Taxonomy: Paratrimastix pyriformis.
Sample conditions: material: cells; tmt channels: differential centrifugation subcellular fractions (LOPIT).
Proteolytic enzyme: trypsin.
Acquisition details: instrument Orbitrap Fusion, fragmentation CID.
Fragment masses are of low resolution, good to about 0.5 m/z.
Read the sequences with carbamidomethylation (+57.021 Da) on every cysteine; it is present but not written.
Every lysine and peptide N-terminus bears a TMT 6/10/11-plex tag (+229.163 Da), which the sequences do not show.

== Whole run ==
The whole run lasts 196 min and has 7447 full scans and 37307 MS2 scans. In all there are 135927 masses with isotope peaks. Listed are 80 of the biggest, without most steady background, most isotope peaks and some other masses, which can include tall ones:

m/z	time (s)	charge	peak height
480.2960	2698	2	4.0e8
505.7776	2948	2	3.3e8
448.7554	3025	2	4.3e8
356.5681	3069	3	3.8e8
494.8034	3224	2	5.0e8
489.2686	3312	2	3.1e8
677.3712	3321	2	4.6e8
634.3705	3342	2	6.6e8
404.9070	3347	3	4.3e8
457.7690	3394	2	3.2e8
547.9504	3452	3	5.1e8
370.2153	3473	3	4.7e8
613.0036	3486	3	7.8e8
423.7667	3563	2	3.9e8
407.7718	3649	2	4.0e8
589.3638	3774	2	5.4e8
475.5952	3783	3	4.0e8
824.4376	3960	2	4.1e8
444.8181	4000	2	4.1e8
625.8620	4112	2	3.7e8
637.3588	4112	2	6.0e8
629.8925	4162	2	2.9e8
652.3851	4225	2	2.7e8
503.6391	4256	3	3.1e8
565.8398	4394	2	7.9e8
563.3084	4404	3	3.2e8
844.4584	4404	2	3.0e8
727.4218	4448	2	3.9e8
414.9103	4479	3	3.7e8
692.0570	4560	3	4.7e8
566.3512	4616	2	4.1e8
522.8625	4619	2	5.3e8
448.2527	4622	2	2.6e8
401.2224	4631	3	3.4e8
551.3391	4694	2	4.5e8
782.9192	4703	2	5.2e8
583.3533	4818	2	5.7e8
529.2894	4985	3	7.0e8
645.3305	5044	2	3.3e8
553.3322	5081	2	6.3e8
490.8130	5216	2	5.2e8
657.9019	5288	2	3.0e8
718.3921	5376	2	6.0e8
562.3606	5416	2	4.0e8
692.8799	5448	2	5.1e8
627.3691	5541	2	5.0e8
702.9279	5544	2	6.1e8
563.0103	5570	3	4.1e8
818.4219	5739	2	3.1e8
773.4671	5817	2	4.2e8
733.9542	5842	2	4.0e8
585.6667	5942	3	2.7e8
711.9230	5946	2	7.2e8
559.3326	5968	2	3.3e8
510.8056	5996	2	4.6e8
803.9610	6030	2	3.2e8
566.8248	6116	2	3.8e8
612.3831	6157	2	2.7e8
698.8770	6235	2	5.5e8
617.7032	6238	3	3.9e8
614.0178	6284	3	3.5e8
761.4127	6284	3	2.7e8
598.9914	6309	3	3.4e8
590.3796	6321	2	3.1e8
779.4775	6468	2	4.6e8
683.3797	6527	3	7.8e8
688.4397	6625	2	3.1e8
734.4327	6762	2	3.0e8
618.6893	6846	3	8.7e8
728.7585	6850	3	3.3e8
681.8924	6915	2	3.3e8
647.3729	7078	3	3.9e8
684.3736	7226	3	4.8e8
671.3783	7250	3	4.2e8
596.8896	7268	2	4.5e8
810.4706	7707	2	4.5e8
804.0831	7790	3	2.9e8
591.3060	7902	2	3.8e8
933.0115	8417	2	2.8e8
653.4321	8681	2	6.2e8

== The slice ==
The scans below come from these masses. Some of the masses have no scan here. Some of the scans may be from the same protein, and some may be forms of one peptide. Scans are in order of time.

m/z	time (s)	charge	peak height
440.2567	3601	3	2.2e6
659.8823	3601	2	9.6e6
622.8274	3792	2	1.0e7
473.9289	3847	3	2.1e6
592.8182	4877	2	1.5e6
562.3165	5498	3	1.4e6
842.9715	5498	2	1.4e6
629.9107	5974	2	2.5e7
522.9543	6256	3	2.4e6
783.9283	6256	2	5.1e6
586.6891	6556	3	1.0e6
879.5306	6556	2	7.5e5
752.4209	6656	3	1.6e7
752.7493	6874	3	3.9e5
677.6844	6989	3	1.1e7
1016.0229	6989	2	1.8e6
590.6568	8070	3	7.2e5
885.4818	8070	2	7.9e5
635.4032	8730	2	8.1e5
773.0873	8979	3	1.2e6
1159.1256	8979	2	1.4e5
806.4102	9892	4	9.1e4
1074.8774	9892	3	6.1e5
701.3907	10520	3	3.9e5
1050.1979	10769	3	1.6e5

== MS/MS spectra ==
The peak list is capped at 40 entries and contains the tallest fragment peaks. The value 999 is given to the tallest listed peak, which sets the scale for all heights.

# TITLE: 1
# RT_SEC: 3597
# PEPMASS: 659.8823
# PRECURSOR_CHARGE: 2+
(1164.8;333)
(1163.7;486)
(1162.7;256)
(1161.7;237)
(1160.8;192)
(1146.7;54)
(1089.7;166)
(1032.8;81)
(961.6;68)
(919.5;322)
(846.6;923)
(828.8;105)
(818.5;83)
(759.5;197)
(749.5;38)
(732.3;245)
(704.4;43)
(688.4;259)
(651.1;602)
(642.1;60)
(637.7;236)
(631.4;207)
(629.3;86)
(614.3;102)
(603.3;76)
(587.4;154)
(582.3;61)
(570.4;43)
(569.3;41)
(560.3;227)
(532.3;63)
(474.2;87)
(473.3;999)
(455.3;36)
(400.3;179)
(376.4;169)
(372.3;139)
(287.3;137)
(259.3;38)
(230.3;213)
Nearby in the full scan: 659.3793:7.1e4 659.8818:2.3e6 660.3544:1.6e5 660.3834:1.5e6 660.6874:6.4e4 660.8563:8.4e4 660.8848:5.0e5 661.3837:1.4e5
What each peak is: y1 +K = 376.4, y2 +P = 473.3, y3 +N = 587.4, y4 +T = 688.4, y5 +A = 759.5, y6 +C = 919.5, y7 +L = 1032.8, b1 +G = 287.3, b2 +L = 400.3, b3 +C = 560.3, b4 +A = 631.4, b5 +T = 732.3, b6 +N = 846.6, y2-18 = 455.3, y3-18 = 569.3, y3-17 = 570.4, a1 = 259.3, a2 = 372.3, a3 = 532.3, a4 = 603.3, a5 = 704.4, a6 = 818.5, precursor-18^2+ = 651.1, y2 isotope = 474.2
Candidate: GLCATNPK [very strong, 99%]

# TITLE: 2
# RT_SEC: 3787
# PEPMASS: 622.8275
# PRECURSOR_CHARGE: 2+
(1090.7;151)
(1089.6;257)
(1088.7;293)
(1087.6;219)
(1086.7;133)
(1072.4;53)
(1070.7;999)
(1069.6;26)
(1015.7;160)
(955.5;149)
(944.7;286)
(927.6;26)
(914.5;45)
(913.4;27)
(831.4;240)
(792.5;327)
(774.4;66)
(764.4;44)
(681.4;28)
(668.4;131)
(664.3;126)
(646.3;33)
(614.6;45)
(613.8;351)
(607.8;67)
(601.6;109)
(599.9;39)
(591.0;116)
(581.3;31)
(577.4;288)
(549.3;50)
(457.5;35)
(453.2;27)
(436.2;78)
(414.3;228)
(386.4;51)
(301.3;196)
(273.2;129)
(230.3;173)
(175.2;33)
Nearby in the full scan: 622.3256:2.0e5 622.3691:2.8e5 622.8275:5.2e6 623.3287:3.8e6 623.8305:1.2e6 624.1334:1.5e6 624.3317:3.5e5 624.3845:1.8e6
What each peak is: y1 +R = 175.2, y3 +YD = 453.2, y4 +Q = 581.3, y5 +S = 668.4, y6 +Y = 831.4, y7 +L = 944.7, b1 +A = 301.3, b2 +L = 414.3, b3 +Y = 577.4, b4 +S = 664.3, b5 +Q = 792.5, b6 +Y = 955.5, b7 +D = 1070.7, y3-17 = 436.2, b4-18 = 646.3, b5-18 = 774.4, a2 = 386.4, a3 = 549.3, a5 = 764.4, y2-17 or a1 = 273.2, precursor-18^2+ = 613.8
Candidate: ALYSQYDR [very strong, 99%]

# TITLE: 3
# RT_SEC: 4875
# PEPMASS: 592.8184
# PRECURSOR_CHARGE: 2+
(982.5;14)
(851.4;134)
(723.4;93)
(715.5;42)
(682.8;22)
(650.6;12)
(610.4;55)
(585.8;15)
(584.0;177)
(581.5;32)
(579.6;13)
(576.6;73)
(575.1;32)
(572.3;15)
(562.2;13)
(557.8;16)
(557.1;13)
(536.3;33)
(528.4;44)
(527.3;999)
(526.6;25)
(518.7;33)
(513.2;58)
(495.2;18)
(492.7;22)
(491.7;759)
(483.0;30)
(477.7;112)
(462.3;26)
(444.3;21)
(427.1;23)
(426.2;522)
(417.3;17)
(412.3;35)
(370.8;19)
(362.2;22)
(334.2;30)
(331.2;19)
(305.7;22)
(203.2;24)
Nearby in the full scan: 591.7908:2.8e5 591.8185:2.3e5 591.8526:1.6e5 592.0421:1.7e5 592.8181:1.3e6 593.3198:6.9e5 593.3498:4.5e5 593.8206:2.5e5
What each peak is: y2 +AL = 203.2, y3 +M = 334.2, y4 +Q = 462.3, b3 +QHD = 610.4, b4 +L = 723.4, b4^2+ = 362.2, b5 +Q = 851.4, b5^2+ = 426.2, b6 +M = 982.5, b6^2+ = 491.7, b7^2+ +A = 527.3, y4-18 = 444.3, precursor-18^2+ = 584.0
Candidate: QHDLQMAL [very strong, 99%]

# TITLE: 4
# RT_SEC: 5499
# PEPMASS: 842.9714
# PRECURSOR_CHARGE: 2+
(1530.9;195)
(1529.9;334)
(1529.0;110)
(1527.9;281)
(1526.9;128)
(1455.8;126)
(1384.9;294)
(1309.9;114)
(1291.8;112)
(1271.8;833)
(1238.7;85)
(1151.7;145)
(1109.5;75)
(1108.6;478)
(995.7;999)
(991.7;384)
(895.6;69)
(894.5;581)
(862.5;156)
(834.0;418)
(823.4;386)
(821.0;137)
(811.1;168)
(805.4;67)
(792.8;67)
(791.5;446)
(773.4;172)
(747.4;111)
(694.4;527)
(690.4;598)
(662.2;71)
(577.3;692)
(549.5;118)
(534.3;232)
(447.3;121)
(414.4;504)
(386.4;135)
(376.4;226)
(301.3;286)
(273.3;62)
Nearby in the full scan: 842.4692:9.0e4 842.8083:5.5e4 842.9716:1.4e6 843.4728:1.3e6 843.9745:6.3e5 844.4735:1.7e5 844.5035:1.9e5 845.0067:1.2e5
What each peak is: y1 +K = 376.4, y2 +A = 447.3, y3 +S = 534.3, y4 +C = 694.4, y5 +E = 823.4, y6 +A = 894.5, y7 +T = 995.7, y8 +L = 1108.6, y9 +Y = 1271.8, y10 +I = 1384.9, b1 +A = 301.3, b2 +I = 414.4, b3 +Y = 577.3, b4 +L = 690.4, b5 +T = 791.5, b6 +A = 862.5, b7 +E = 991.7, b8 +C = 1151.7, b9 +S = 1238.7, b10 +A = 1309.9, y5-18 = 805.4, b5-18 = 773.4, b10-18 = 1291.8, a1 = 273.3, a2 = 386.4, a3 = 549.5, precursor-18^2+ = 834.0, y6 isotope = 895.6, y8 isotope = 1109.5
Candidate: AIYLTAECSAK [very strong, 99%]

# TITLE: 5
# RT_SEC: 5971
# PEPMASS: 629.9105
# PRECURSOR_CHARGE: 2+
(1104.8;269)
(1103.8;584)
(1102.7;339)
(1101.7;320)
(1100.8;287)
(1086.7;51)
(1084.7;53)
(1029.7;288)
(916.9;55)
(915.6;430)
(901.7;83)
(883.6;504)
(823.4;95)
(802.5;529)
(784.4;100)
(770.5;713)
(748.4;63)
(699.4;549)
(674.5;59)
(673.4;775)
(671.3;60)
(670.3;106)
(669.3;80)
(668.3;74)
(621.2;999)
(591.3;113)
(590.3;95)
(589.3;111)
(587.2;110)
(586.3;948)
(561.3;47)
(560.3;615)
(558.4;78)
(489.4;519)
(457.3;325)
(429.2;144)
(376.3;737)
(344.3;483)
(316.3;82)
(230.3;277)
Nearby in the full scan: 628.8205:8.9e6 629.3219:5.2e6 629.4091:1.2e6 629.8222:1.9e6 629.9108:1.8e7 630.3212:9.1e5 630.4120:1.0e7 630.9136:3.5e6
What each peak is: y1 +K = 376.3, y2 +I = 489.4, y3 +A = 560.3, y4 +L = 673.4, y5 +E = 802.5, y6 +L = 915.6, b1 +N = 344.3, b2 +L = 457.3, b3 +E = 586.3, b4 +L = 699.4, b5 +A = 770.5, b6 +I = 883.6, a1 = 316.3, a2 = 429.2, a3 = 558.4, precursor-18^2+ = 621.2, y3 isotope = 561.3, b3 isotope = 587.2, y4 isotope = 674.5
Candidate: NLELAIK [very strong, 99%]

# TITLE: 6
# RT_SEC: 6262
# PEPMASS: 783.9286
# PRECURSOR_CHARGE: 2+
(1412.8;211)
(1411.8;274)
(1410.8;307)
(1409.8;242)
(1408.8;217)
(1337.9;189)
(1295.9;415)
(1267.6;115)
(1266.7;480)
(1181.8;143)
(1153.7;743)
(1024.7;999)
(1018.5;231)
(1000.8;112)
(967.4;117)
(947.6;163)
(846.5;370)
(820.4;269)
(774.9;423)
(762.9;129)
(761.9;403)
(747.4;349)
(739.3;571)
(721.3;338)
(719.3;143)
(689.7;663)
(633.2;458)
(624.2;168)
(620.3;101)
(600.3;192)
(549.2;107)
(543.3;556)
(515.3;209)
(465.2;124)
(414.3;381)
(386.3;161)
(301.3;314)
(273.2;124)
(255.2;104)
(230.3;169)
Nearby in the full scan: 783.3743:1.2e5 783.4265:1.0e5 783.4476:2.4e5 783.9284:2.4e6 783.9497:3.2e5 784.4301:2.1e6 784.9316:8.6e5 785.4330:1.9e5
What each peak is: y4 = 549.2, y5 +A = 620.3, y6 +T = 721.3, y7 +V = 820.4, y8 +F = 967.4, y9 +G = 1024.7, y10 +E = 1153.7, y11 +I = 1266.7, b1 +A = 301.3, b2 +I = 414.3, b3 +E = 543.3, b4 +G = 600.3, b5 +F = 747.4, b6 +V = 846.5, b7 +T = 947.6, b8 +A = 1018.5, b9 +Y = 1181.8, b10 +N = 1295.9, y2-17 = 255.2, a1 = 273.2, a3 = 515.3, a5 = 719.3, y3 or a2 = 386.3, precursor-18^2+ = 774.9, y11 isotope = 1267.6
Candidate: AIEGFVTAYNPR [very strong, 99%]

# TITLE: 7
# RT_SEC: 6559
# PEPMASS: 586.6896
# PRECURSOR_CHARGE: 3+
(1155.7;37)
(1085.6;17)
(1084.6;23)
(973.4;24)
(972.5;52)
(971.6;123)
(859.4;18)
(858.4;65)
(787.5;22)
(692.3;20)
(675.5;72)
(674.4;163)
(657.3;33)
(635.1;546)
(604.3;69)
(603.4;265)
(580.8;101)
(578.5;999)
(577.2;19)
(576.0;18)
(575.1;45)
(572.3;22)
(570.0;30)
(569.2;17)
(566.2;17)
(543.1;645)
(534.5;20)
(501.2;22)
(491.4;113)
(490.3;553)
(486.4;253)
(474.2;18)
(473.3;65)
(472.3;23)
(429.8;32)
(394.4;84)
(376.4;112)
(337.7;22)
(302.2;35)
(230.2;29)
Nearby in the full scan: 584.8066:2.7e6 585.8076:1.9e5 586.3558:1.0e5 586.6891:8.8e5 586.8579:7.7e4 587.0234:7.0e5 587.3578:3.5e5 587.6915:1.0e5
What each peak is: y1 +K = 376.4, y2 +N = 490.3, y3 +I = 603.4, y3^2+ = 302.2, y4 +A = 674.4, y4^2+ = 337.7, y5 +L = 787.5, y5^2+ = 394.4, b4 = 572.3, b7 +NDG = 858.4, b7^2+ = 429.8, b8 +L = 971.6, b8^2+ = 486.4, b9 +L = 1084.6, b9^2+ = 543.1, b10 +A = 1155.7, b10^2+ = 578.5, b11^2+ +I = 635.1, y2-18 = 472.3, y2-17 = 473.3, precursor-18^3+ = 580.8, y2-17 isotope = 474.2, y2 isotope = 491.4, y3 isotope = 604.3, y4 isotope = 675.5, b7 isotope = 859.4, b8 isotope = 972.5, b9 isotope = 1085.6
Candidate: TIAGNDGLLAINK [very strong, 99%]

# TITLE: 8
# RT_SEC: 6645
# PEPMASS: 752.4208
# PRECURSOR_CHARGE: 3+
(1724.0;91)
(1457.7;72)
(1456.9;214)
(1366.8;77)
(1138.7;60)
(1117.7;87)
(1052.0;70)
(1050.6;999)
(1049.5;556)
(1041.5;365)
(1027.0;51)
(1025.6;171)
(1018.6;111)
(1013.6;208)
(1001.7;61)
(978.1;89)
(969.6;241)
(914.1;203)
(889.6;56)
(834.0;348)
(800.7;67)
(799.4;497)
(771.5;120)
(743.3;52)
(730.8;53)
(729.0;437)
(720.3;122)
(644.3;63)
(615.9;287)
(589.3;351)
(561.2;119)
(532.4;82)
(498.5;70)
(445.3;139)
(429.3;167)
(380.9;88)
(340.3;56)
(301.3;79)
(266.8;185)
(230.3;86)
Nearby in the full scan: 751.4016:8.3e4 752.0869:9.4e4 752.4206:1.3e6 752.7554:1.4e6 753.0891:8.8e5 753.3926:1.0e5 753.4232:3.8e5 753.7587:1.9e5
What each peak is: y2 +KR = 532.4, y2^2+ = 266.8, y4^2+ +VE = 380.9, y5 +E = 889.6, y5^2+ = 445.3, y6 +E = 1018.6, y7 +V = 1117.7, y8^2+ +L = 615.9, y10 +PE = 1456.9, y10^2+ = 729.0, y12^2+ +PI = 834.0, y13^2+ +C = 914.1, y14^2+ +Q = 978.1, b1 +A = 301.3, b2 +Q = 429.3, b3 +C = 589.3, b5 +PI = 799.4, b7 +PE = 1025.6, b8 +L = 1138.7, b10 +VE = 1366.8, b13 +EVE = 1724.0, b14^2+ +K = 1041.5, y6-17 = 1001.7, a5 = 771.5, y10-18^2+ or y10-17^2+ = 720.3, y10 isotope = 1457.7
Candidate: AQCPIPELVEEVEKR [very strong, 99%]

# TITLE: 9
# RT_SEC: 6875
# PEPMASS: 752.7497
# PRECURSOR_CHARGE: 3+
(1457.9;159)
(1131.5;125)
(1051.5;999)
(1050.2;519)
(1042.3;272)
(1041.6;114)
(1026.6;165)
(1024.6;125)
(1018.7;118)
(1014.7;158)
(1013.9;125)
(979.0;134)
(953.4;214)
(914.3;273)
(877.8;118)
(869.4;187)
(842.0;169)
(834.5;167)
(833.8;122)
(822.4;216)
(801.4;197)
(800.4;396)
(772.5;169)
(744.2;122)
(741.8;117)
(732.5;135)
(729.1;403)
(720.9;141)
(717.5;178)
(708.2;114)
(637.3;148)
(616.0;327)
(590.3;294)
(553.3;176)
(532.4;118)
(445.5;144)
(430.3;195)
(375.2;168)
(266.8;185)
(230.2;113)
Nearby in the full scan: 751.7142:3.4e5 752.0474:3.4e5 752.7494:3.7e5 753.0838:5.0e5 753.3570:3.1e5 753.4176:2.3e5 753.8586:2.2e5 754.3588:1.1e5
Compared with scan 8, this peptide measures about 0.99 Da heavier. Shared peaks include scan 8's y2, y2^2+, y5^2+, y6, y8^2+, y10^2+, y12^2+ and y13^2+.
What each peak is: y2 +KR = 532.4, y2^2+ = 266.8, y5^2+ +EVE = 445.5, y6 +E = 1018.7, y8^2+ +LV = 616.0, y10^2+ +PE = 729.1, y12^2+ +PI = 834.5, y13^2+ +C = 914.3, y14^2+ +Q[Deamidated] = 979.0, b2 +AQ[Deamidated] = 430.3, b3 +C = 590.3, b5 +PI = 800.4, b7 +PE = 1026.6, b14^2+ = 1041.6, a5 = 772.5, a6 = 869.4, b5 isotope = 801.4
Candidate: AQ[Deamidated]CPIPELVEEVEKR [very strong, 98%]

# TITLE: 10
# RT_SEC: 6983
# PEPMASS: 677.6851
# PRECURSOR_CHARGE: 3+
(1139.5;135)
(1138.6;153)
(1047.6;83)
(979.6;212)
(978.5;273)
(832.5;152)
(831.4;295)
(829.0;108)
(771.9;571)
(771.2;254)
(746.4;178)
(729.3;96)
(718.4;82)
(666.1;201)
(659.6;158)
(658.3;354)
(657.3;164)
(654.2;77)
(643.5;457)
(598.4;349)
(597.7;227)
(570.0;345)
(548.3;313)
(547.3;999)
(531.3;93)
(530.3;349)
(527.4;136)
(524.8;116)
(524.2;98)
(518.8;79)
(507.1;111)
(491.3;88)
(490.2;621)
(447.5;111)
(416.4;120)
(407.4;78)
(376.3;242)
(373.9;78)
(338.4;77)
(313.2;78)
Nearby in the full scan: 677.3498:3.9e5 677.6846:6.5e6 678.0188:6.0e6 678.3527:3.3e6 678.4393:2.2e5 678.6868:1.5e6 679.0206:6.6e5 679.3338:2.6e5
What each peak is: y1 +K = 376.3, y3 +GN = 547.3, y4^2+ +Q = 338.4, y5 +A = 746.4, y5^2+ = 373.9, y6^2+ +F = 447.5, y7^2+ +C = 527.4, b3 +NDA = 530.3, b5 +ST = 718.4, b6 +L = 831.4, b6^2+ = 416.4, b7 +F = 978.5, b8 +C = 1138.6, b8^2+ = 570.0, b9^2+ +F = 643.5, b12^2+ +AQG = 771.2, b7^2+ or y2 = 490.2, y9^2+ or y4-18 = 657.3, b3 isotope = 531.3, y3 isotope = 548.3, b6 isotope = 832.5, b7 isotope = 979.6, b8 isotope = 1139.5
Candidate: NDASTLFCFAQGNK [very strong, 99%]

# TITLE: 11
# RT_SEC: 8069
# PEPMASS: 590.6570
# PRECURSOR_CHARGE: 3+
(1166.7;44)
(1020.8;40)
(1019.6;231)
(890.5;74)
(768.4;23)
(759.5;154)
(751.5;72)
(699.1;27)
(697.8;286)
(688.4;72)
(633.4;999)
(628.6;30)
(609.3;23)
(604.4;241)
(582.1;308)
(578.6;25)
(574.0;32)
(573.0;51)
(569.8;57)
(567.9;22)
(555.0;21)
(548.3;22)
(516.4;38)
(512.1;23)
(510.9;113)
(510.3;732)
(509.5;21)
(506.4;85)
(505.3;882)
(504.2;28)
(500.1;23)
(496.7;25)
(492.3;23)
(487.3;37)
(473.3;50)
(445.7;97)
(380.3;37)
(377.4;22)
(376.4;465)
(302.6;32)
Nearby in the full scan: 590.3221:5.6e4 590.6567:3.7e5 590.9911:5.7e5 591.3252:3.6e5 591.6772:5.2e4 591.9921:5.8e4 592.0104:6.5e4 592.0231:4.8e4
What each peak is: y1 +K = 376.4, y2 +E = 505.3, y3 +V = 604.4, y4 +F = 751.5, b2 +DF = 492.3, b4 +PV = 688.4, b5 +A = 759.5, b5^2+ = 380.3, b6 +M = 890.5, b6^2+ = 445.7, b7 +E = 1019.6, b7^2+ = 510.3, b8 +F = 1166.7, b9^2+ +V = 633.4, b10^2+ +E = 697.8, y2-18 = 487.3, y1 isotope = 377.4
Candidate: DFPVAMEFVEK [very strong, 99%]

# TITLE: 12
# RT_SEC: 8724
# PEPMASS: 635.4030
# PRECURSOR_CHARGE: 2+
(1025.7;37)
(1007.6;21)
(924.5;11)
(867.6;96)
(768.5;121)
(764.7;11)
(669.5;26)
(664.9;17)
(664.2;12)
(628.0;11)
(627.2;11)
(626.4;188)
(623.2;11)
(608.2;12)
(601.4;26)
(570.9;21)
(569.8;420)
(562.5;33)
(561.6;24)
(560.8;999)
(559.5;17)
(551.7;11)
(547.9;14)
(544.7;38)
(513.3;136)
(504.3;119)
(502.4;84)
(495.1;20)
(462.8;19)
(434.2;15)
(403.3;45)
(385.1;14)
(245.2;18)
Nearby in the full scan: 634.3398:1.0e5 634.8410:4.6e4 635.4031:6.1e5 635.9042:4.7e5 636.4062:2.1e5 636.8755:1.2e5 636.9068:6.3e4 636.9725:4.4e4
What each peak is: y2 +LL = 245.2, y4 +GT = 403.3, y5 +V = 502.4, y6 +V = 601.4, b4 = 669.5, b5 +V = 768.5, b6 +V = 867.6, b8 +GT = 1025.7, b8-18 = 1007.6, precursor-18^2+ = 626.4
Candidate: QTPIVVGTLL [very strong, 99%]

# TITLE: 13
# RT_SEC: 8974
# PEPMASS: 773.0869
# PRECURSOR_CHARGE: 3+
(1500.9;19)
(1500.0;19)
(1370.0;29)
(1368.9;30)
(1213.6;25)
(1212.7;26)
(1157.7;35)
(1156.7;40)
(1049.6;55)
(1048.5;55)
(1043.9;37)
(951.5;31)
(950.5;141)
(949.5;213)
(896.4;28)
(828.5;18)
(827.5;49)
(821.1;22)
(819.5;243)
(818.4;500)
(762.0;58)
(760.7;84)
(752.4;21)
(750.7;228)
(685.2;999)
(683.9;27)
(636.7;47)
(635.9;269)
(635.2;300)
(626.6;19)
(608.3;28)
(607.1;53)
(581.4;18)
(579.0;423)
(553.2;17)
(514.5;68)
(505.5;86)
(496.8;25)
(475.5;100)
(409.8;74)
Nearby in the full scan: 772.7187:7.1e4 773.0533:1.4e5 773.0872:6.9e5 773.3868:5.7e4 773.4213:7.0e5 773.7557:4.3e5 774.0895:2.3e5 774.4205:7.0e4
What each peak is: y7 = 818.4, y7^2+ = 409.8, y8 +M = 949.5, y8^2+ = 475.5, y9 +V = 1048.5, b5 = 827.5, b8 +SLE = 1156.7, b8^2+ = 579.0, b9^2+ +L = 635.2, b10 +V = 1368.9, b10^2+ = 685.2, b11 +M = 1500.0, b11^2+ = 750.7, b6-18 = 896.4, b7-18^2+ = 505.5, y7 isotope = 819.5, b5 isotope = 828.5, y8 isotope = 950.5, b8 isotope = 1157.7, b10 isotope = 1370.0, b11 isotope = 1500.9
Candidate: LNQLESLELVMPIM[Oxidation]QTGR [strong, 90%]

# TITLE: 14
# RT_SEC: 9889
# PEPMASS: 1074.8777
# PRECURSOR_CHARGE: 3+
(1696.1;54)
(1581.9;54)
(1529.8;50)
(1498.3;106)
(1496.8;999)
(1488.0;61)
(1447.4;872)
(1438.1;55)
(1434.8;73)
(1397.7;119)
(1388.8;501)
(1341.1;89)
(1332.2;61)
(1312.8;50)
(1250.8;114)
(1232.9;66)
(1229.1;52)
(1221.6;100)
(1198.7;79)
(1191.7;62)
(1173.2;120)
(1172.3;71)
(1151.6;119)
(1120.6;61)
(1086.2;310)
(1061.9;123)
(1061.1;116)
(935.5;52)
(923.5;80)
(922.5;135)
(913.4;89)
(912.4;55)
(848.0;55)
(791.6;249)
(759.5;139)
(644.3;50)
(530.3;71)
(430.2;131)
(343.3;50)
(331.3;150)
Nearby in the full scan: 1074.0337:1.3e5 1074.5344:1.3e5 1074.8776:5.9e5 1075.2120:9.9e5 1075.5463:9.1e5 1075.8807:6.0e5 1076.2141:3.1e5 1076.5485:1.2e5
What each peak is: y3 +VGR = 331.3, y4 +V = 430.2, y6 +TL = 644.3, y7 +D = 759.5, y8 +Y = 922.5, y10 +LY = 1198.7, y11 +N = 1312.8, b1 +I = 343.3, b6 = 935.5, b8 +AN = 1120.6, b9 +A = 1191.7, b11 +DQ = 1434.8, b12 +F = 1581.9, b12^2+ = 791.6, b13^2+ +L = 848.0, b14^2+ +E = 912.4, b19^2+ = 1232.9, b21^2+ +DT = 1341.1, y8 isotope = 923.5
Candidate: IYIDSNANADQFLESNLYYDTLVVGR [very strong, 99%]

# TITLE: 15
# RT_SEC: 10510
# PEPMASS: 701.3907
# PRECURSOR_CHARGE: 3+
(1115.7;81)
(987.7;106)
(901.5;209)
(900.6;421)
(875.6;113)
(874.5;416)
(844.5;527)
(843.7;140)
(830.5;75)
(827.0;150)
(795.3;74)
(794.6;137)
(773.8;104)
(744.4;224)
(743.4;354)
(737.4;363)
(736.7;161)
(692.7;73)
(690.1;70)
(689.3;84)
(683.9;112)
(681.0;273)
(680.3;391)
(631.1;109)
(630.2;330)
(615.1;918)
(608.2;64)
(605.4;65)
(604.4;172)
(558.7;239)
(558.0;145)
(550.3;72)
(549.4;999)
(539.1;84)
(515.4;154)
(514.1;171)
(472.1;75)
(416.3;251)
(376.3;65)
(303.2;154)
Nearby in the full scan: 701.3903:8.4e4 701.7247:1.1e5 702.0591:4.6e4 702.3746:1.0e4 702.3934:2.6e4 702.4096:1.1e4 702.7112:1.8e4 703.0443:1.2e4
What each peak is: y2 +QR = 303.2, y3 +L = 416.3, y4 +V = 515.4, y5 +D = 630.2, y6 +I = 743.4, y7 +M = 874.5, y8 +L = 987.7, b3 +NM[Oxidation]I = 604.4, b5 +PE = 830.5, b8 +LTA = 1115.7, b8^2+ = 558.7, b9^2+ +L = 615.1, b10^2+ +M = 680.3, b11^2+ +I = 737.4, b12^2+ +D = 794.6, b14^2+ +VL = 900.6, b8-18^2+ = 549.4, b3 isotope = 605.4, y5 isotope = 631.1, y6 isotope = 744.4, y7 isotope = 875.6
Candidate: NM[Oxidation]IPELTALMIDVLQR [very strong, 99%]

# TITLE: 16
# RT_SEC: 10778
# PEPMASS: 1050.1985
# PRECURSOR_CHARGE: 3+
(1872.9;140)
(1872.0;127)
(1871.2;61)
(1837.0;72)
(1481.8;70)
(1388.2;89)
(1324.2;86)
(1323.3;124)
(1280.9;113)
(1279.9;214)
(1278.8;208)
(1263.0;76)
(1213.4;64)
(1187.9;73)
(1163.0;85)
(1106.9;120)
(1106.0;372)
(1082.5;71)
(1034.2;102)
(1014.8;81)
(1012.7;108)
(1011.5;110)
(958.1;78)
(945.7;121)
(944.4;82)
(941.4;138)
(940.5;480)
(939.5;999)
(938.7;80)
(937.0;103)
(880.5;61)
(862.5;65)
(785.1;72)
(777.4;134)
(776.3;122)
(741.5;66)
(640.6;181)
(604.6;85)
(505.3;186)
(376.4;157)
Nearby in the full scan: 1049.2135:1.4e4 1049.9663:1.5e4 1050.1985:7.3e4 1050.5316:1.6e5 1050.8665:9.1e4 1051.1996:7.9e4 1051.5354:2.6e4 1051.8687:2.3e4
What each peak is: y2 +EK = 505.3, y3 +V = 604.6, y5 +EF = 880.5, y6 +M = 1011.5, y7 +A = 1082.5, y9 +PV = 1278.8, y14^2+ = 944.4, y17^2+ +PPE = 1106.0, b5 = 776.3, b6 +Y = 939.5, b16^2+ = 1034.2, y1 or y4^2+ = 376.4, b6 isotope = 940.5
Candidate: NGDIFYPPEFAQDFPVAMEFVEK [strong, 90%]

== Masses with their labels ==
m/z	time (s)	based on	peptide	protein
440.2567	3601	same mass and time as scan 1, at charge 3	GLCATNPK	Clathrin heavy chain (A0ABQ8U846)
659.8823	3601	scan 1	GLCATNPK	Clathrin heavy chain (A0ABQ8U846)
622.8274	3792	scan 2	ALYSQYDR	Clathrin heavy chain (A0ABQ8U846)
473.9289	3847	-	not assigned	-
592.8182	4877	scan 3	QHDLQMAL	Clathrin heavy chain (A0ABQ8U846)
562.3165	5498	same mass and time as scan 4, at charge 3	AIYLTAECSAK	Clathrin heavy chain (A0ABQ8U846)
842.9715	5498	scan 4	AIYLTAECSAK	Clathrin heavy chain (A0ABQ8U846)
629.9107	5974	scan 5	NLELAIK	Clathrin heavy chain (A0ABQ8U846)
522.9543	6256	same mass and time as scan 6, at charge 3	AIEGFVTAYNPR	Clathrin heavy chain (A0ABQ8U846)
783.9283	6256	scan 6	AIEGFVTAYNPR	Clathrin heavy chain (A0ABQ8U846)
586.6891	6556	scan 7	TIAGNDGLLAINK	Clathrin heavy chain (A0ABQ8U846)
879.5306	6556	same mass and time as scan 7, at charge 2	TIAGNDGLLAINK	Clathrin heavy chain (A0ABQ8U846)
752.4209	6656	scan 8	AQCPIPELVEEVEKR	Clathrin heavy chain (A0ABQ8U846)
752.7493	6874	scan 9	AQ[Deamidated]CPIPELVEEVEKR	Clathrin heavy chain (A0ABQ8U846)
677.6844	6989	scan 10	NDASTLFCFAQGNK	Clathrin heavy chain (A0ABQ8U846)
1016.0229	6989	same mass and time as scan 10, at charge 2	NDASTLFCFAQGNK	Clathrin heavy chain (A0ABQ8U846)
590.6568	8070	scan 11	DFPVAMEFVEK	Clathrin heavy chain (A0ABQ8U846)
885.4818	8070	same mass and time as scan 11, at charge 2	DFPVAMEFVEK	Clathrin heavy chain (A0ABQ8U846)
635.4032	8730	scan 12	QTPIVVGTLL	Clathrin heavy chain (A0ABQ8U846)
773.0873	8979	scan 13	LNQLESLELVMPIM[Oxidation]QTGR	Clathrin heavy chain (A0ABQ8U846)
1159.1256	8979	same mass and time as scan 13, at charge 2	LNQLESLELVMPIM[Oxidation]QTGR	Clathrin heavy chain (A0ABQ8U846)
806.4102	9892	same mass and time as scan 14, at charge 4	IYIDSNANADQFLESNLYYDTLVVGR	Clathrin heavy chain (A0ABQ8U846)
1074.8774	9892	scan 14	IYIDSNANADQFLESNLYYDTLVVGR	Clathrin heavy chain (A0ABQ8U846)
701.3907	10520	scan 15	NM[Oxidation]IPELTALMIDVLQR	Clathrin heavy chain (A0ABQ8U846)
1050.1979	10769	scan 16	NGDIFYPPEFAQDFPVAMEFVEK	Clathrin heavy chain (A0ABQ8U846)

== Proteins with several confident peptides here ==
- Scans 1, 2, 3, 4, 5, 6, 7, 8, 9, 10, 11, 12, 13, 14, 15 and 16: 15 peptides of Clathrin heavy chain (PAPYR_10260, A0ABQ8U846). These scans cover residues 210-223, 239-261, 299-311, 335-341, 418-435, 460-478, 511-518, 549-564, 595-602, 792-813, 831-845 and 876-901 of its 1696 residues.